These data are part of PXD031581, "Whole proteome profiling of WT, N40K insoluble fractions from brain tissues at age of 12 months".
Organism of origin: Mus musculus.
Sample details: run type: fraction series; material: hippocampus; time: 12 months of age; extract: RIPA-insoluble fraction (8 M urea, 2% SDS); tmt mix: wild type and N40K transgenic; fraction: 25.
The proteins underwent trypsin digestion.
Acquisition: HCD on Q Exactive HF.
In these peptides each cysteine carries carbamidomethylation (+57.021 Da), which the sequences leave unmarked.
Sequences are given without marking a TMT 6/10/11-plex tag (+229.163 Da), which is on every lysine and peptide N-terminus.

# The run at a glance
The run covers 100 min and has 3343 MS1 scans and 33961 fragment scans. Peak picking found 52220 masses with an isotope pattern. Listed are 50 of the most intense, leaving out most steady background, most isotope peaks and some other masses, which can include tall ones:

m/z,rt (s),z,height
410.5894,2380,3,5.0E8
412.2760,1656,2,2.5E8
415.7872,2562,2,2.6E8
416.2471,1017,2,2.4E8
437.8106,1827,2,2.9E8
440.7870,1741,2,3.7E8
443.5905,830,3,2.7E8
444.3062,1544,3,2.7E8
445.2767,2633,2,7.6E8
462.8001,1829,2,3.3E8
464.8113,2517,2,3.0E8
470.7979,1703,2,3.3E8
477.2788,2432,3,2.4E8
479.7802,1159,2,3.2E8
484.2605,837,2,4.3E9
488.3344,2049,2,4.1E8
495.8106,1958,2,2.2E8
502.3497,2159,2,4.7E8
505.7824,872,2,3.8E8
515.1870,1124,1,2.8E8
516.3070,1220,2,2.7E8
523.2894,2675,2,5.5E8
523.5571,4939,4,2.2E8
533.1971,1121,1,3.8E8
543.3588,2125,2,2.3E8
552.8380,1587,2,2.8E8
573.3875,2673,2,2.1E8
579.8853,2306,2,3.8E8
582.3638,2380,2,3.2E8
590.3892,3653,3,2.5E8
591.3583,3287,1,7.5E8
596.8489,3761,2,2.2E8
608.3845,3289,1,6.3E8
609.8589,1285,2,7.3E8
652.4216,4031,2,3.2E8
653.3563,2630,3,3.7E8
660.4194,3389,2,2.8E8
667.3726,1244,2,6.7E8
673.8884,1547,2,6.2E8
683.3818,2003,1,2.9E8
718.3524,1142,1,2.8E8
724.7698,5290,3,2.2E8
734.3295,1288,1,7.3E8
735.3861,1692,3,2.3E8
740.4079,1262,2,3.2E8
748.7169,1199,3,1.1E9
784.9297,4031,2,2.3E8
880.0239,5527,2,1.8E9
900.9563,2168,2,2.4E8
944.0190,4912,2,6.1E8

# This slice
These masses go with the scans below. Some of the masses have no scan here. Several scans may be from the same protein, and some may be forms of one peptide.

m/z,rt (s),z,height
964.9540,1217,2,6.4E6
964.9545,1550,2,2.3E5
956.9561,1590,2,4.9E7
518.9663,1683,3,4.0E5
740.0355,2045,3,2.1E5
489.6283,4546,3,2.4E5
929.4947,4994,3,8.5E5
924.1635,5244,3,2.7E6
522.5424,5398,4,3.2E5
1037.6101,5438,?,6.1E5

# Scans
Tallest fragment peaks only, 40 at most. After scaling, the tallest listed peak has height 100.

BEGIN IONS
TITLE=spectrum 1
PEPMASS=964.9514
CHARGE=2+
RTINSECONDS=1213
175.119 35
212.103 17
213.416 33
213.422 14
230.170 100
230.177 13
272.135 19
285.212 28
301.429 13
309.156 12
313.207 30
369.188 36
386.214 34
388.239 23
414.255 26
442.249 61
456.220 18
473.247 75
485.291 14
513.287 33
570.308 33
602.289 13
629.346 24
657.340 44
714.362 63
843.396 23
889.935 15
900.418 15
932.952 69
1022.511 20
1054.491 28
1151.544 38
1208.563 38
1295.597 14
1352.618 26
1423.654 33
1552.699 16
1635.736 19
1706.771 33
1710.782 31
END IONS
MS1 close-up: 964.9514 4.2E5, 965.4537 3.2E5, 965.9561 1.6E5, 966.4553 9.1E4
Candidate peptides:
#1 M[Oxidation]EAGSGPPGGPGSESPNR (prob. 0.99)
From: IQ motif and SEC7 domain-containing protein 2 (Iqsec2, Q5DU25)
Explained peaks: whole tag (230.170); y4 (473.247); precursor-CH4SO++ (932.952); b6-CH4SO (714.362); b2-CH4SO (442.249); b5-CH4SO (657.340); y13 (1208.563); y12 (1151.544); y3-NH3 (369.188); y1 (175.119); y3 (386.214); b3-CH4SO (513.287); y16 (1423.654); b4-CH4SO (570.308); y11 (1054.491); y15 (1352.618); y8 (843.396); b10-CH4SO (1022.511); y2-NH3 (272.135); y4-NH3 (456.220); internal-PGG (212.103); y17 (1552.699); y9 (900.418); y14 (1295.597); y5 (602.289); internal-GPPG (309.156)

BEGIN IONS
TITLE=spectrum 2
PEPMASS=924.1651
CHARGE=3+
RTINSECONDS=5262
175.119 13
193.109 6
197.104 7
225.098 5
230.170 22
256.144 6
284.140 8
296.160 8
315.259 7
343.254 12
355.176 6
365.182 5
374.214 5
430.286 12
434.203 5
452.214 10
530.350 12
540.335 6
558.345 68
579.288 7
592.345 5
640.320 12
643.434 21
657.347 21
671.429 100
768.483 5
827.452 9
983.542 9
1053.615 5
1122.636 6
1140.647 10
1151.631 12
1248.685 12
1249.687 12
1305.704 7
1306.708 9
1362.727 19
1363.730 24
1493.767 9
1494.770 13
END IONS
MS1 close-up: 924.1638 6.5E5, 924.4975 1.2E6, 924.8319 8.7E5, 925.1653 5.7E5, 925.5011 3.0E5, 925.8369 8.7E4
Candidate peptides:
#1 LSQLPPTSSHMGGPPAGVGLPWAQR (prob. 0.99)
From: IQ motif and SEC7 domain-containing protein 2 (Iqsec2, Q5DU25)
Explained peaks: b4 (671.429); b3 (558.345); y14 M+1 (1363.730); whole tag (230.170); a4 (643.434); y5 (657.347); y14 (1362.727); y15 M+1 (1494.770); y1 (175.119); b2 (430.286); y5-NH3 (640.320); y12 (1248.685); y12 M+1 (1249.687); y11 (1151.631); a3 (530.350); b1 (343.254); b9 (1140.647); y7 (827.452); y15 (1493.767); y13 M+1 (1306.708); y9 (983.542); internal-PW (284.140); internal-PPT (296.160); y13 (1305.704); internal-SH-CO (197.104); a1 (315.259); b3-H2O (540.335); internal-PWA (355.176); b9-H2O (1122.636); internal-PW-CO (256.144); y3 (374.214); b5 (768.483); internal-SH (225.098); b8 (1053.615)

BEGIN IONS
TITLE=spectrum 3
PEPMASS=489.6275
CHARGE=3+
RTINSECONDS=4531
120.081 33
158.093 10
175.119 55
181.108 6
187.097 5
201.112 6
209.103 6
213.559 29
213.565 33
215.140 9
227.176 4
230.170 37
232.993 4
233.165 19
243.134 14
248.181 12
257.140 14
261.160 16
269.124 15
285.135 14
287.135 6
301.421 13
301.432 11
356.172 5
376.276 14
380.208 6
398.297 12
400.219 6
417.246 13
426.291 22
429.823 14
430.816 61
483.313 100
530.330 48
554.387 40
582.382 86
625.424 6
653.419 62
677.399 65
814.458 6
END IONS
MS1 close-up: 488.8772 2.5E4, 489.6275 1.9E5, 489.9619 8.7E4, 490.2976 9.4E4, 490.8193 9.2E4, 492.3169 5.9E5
Candidate peptides:
#1 PVGVAHFILER (prob. 0.99)
From: IQ motif and SEC7 domain-containing protein 2 (Iqsec2, Q5DU25)
Explained peaks: b3 (483.313); b4 (582.382); y5 (677.399); b5 (653.419); y1 (175.119); y4 (530.330); a4 (554.387); whole tag (230.170); F immonium (120.081); b2 (426.291); internal-FI-CO (233.165); internal-FI (261.160); internal-HF (285.135); internal-LE (243.134); internal-HF-CO (257.140); y3 (417.246); a2 (398.297); y1-NH3 (158.093); internal-LE-CO (215.140); a5 (625.424); y3-NH3 (400.219); internal-AH (209.103); y2-NH3 (287.135); y6 (814.458); internal-AH-CO (181.108); internal-AHF (356.172); internal-IL (227.176)

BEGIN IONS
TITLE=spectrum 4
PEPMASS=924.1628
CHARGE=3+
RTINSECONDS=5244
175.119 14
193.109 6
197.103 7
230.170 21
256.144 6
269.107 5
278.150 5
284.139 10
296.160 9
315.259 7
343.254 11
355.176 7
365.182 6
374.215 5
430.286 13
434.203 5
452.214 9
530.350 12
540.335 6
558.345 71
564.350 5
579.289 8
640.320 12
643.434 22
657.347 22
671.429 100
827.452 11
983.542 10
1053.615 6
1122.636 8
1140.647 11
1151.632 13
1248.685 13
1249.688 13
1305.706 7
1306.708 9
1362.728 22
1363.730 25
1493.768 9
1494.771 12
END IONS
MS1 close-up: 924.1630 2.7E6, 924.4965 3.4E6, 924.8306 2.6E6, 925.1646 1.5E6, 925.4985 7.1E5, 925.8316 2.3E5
The same precursor as scan 2 and at about the same time. Shared peaks include that scan's y5, y7, y9, y11, y12, y13, y14 and y15.
Candidate peptides:
#1 LSQLPPTSSHMGGPPAGVGLPWAQR (prob. 0.99)
From: IQ motif and SEC7 domain-containing protein 2 (Iqsec2, Q5DU25)
Explained peaks: b4 (671.429); b3 (558.345); y14 M+1 (1363.730); y14 (1362.728); a4 (643.434); y5 (657.347); whole tag (230.170); y1 (175.119); y12 M+1 (1249.688); b2 (430.286); y11 (1151.632); y12 (1248.685); y5-NH3 (640.320); y15 M+1 (1494.771); a3 (530.350); b1 (343.254); b9 (1140.647); y7 (827.452); internal-PW (284.139); y9 (983.542); internal-PPT (296.160); y15 (1493.768); y13 M+1 (1306.708); b9-H2O (1122.636); internal-PWA (355.176); a1 (315.259); y13 (1305.706); b3-H2O (540.335); internal-PW-CO (256.144); b8 (1053.615); internal-PPT-H2O (278.150); internal-HM (269.107); y3 (374.215)

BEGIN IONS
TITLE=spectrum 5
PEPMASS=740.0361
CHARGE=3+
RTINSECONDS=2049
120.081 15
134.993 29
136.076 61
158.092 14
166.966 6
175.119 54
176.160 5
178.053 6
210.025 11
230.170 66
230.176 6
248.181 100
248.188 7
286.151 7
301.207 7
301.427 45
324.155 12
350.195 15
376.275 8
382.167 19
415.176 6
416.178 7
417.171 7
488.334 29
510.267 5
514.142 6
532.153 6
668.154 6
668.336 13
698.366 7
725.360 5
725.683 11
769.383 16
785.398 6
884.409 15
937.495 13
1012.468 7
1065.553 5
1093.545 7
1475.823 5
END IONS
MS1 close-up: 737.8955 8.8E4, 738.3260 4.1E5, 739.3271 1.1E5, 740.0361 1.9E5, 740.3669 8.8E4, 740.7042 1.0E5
Candidate peptides:
#1 EREASYQLQDTTGYTAR (prob. 0.90)
From: IQ motif and SEC7 domain-containing protein 2 (Iqsec2, Q5DU25)
Explained peaks: whole tag (230.170); Y immonium (136.076); y1 (175.119); y7 (769.383); y8 (884.409); y1-NH3 (158.092); y6 (668.336); y9 (1012.468); b4-NH3 (698.366); b7 (1093.545); b5-NH3 (785.398); b10++ (725.360); y4 (510.267); a7 (1065.553)

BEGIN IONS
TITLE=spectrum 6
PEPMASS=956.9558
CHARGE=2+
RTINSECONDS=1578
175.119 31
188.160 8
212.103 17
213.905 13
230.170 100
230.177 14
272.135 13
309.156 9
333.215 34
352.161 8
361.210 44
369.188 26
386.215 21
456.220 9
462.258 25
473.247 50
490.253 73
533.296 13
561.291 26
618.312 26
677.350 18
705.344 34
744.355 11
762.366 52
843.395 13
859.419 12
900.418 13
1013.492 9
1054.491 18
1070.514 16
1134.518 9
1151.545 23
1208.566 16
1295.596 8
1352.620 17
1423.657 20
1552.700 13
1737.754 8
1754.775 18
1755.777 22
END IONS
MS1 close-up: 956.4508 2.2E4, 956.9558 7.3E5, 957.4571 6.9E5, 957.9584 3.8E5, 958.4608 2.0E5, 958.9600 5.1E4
Compared with scan 1, the neutral mass is about 15.99 Da lighter. Recurring here: scan 1's y9, y11, y12, y13, y14, y15, y16 and y17.
Candidate peptides:
#1 MEAGSGPPGGPGSESPNR (prob. 0.99)
From: IQ motif and SEC7 domain-containing protein 2 (Iqsec2, Q5DU25)
Explained peaks: whole tag (230.170); b2 (490.253); b6 (762.366); y4 (473.247); b1 (361.210); b5 (705.344); a1 (333.215); y1 (175.119); b4 (618.312); b3 (561.291); y3-NH3 (369.188); a2 (462.258); y12 (1151.545); y3 (386.215); y16 (1423.657); a5 (677.350); y11 (1054.491); y15 (1352.620); internal-PN (212.103); y13 (1208.566); b10 (1070.514); y2-NH3 (272.135); y8 (843.395); y9 (900.418); y17 (1552.700); a3 (533.296); b7 (859.419); b6-H2O (744.355); b9 (1013.492); y12-NH3 (1134.518); y4-NH3 (456.220); internal-GPPG (309.156); y14 (1295.596)

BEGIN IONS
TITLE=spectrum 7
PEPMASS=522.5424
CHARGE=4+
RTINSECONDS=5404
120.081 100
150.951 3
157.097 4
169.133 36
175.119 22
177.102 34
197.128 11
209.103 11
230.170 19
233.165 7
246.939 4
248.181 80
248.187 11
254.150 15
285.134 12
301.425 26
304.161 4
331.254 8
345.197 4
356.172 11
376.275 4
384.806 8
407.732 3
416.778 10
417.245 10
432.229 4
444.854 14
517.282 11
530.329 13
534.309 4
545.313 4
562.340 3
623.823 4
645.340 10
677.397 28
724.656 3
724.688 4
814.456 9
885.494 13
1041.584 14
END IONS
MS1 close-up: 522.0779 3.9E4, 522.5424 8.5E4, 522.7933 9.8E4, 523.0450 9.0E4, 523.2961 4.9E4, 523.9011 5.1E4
Relative to scan 3, this peptide measures about 620.28 Da heavier. The peaks in common include scan 3's y1, y3, y4, y5 and y6.
Candidate peptides:
#1 GFLSDTPVGVAHFILER (prob. 0.99)
From: IQ motif and SEC7 domain-containing protein 2 (Iqsec2, Q5DU25)
Explained peaks: F immonium (120.081); y5 (677.397); y1 (175.119); whole tag (230.170); internal-PVG (254.150); y9 (1041.584); y7 (885.494); y4 (530.329); internal-AHF (356.172); y3 (417.245); y6 (814.456); y2 (304.161); y6++ (407.732)

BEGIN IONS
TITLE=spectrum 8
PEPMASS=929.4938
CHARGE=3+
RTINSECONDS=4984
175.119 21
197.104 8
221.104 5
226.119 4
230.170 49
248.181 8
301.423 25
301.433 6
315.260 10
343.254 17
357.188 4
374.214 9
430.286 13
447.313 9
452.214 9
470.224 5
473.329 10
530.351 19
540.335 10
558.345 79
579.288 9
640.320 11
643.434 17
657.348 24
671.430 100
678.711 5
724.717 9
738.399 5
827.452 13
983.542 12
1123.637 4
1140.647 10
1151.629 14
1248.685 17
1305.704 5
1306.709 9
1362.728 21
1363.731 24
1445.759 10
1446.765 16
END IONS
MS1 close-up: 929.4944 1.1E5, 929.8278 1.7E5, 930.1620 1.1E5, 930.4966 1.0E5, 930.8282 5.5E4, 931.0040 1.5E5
Relative to scan 2, this peptide measures about 15.99 Da heavier. Shared peaks include that scan's y3, y5, y7, y9, y11, y12, y13 and y14.
Candidate peptides:
#1 LSQLPPTSSHM[Oxidation]GGPPAGVGLPWAQR (prob. 0.99)
From: IQ motif and SEC7 domain-containing protein 2 (Iqsec2, Q5DU25)
Explained peaks: b4 (671.430); b3 (558.345); whole tag (230.170); y5 (657.348); y14 M+1 (1363.731); y14 (1362.728); y1 (175.119); a3 (530.351); a4 (643.434); b1 (343.254); y12 (1248.685); y15-CH4SO M+1 (1446.765); y11 (1151.629); b2 (430.286); y7 (827.452); y9 (983.542); y5-NH3 (640.320); y15-CH4SO (1445.759); b3-H2O (540.335); b9 (1140.647); a1 (315.260); y3 (374.214); internal-PPTSS (470.224); y13 (1305.704); y3-NH3 (357.188); internal-PAG (226.119)

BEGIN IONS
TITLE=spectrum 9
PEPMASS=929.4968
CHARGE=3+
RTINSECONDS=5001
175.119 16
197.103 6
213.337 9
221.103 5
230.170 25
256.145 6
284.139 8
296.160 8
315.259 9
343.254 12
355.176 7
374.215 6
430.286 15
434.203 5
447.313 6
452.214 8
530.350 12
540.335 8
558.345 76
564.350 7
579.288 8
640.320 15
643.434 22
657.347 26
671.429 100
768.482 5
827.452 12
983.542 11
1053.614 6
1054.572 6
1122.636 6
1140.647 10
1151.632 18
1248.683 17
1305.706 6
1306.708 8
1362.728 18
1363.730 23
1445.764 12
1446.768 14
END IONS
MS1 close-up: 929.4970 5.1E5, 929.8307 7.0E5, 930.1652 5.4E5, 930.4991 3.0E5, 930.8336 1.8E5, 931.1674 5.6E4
Same precursor as scan 8 and at about the same time. The peaks in common include scan 8's y3, y5, y7, y9, y11, y12, y13 and y14.
Candidate peptides:
#1 LSQLPPTSSHM[Oxidation]GGPPAGVGLPWAQR (prob. 0.99)
From: IQ motif and SEC7 domain-containing protein 2 (Iqsec2, Q5DU25)
Explained peaks: b4 (671.429); b3 (558.345); y5 (657.347); whole tag (230.170); y14 M+1 (1363.730); a4 (643.434); y14 (1362.728); y11 (1151.632); y12 (1248.683); y1 (175.119); b2 (430.286); y5-NH3 (640.320); y15-CH4SO M+1 (1446.768); a3 (530.350); b1 (343.254); y7 (827.452); y15-CH4SO (1445.764); y9 (983.542); b9 (1140.647); a1 (315.259); b3-H2O (540.335); internal-PW (284.139); y13 M+1 (1306.708); internal-PPT (296.160); internal-PWA (355.176); internal-PW-CO (256.145); y13 (1305.706); y3 (374.215); b9-H2O (1122.636); y10 (1054.572); b8 (1053.614); b5 (768.482)

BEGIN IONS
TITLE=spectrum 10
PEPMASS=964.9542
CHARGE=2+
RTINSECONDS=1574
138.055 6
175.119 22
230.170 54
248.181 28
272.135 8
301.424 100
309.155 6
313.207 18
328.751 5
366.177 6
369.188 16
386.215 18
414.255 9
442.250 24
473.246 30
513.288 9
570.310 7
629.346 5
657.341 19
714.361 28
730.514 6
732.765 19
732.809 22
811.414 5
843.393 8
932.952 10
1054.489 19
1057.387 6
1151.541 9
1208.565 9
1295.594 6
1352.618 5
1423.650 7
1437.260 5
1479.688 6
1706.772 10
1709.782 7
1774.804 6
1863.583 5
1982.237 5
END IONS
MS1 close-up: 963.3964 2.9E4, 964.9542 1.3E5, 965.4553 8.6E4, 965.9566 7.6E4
The same precursor as scan 1, but 6 min later. The peaks in common include that scan's y4, y8, y11, y12, y13, y14, y15 and y16.
Candidate peptides:
#1 M[Oxidation]EAGSGPPGGPGSESPNR (prob. 0.99)
From: IQ motif and SEC7 domain-containing protein 2 (Iqsec2, Q5DU25)
Explained peaks: whole tag (230.170); y4 (473.246); b6-CH4SO (714.361); b2-CH4SO (442.250); y1 (175.119); b5-CH4SO (657.341); y11 (1054.489); y3 (386.215); y3-NH3 (369.188); precursor-CH4SO++ (932.952); y12 (1151.541); b3-CH4SO (513.288); y13 (1208.565); y2-NH3 (272.135); y8 (843.393); b4-CH4SO (570.310); y16 (1423.650); y14 (1295.594); internal-GPPG (309.155); b15-CH4SO (1479.688); internal-PGGPG (366.177); b7-CH4SO (811.414); y15 (1352.618)

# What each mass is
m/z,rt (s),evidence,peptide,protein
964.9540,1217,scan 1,M[Oxidation]EAGSGPPGGPGSESPNR,Iqsec2
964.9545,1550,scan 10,M[Oxidation]EAGSGPPGGPGSESPNR,Iqsec2
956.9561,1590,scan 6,MEAGSGPPGGPGSESPNR,Iqsec2
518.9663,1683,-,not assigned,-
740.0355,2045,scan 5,EREASYQLQDTTGYTAR,Iqsec2
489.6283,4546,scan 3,PVGVAHFILER,Iqsec2
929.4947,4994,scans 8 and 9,LSQLPPTSSHM[Oxidation]GGPPAGVGLPWAQR,Iqsec2
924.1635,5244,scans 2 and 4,LSQLPPTSSHMGGPPAGVGLPWAQR,Iqsec2
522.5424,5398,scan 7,GFLSDTPVGVAHFILER,Iqsec2
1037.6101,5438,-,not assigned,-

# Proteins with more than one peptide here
- Scans 1, 2, 3, 4, 5, 6, 7, 8, 9 and 10: 5 peptides of IQ motif and SEC7 domain-containing protein 2 (Iqsec2, Q5DU25). These scans cover residues 1-18, 134-150, 261-285 and 769-785 of its 1478 residues.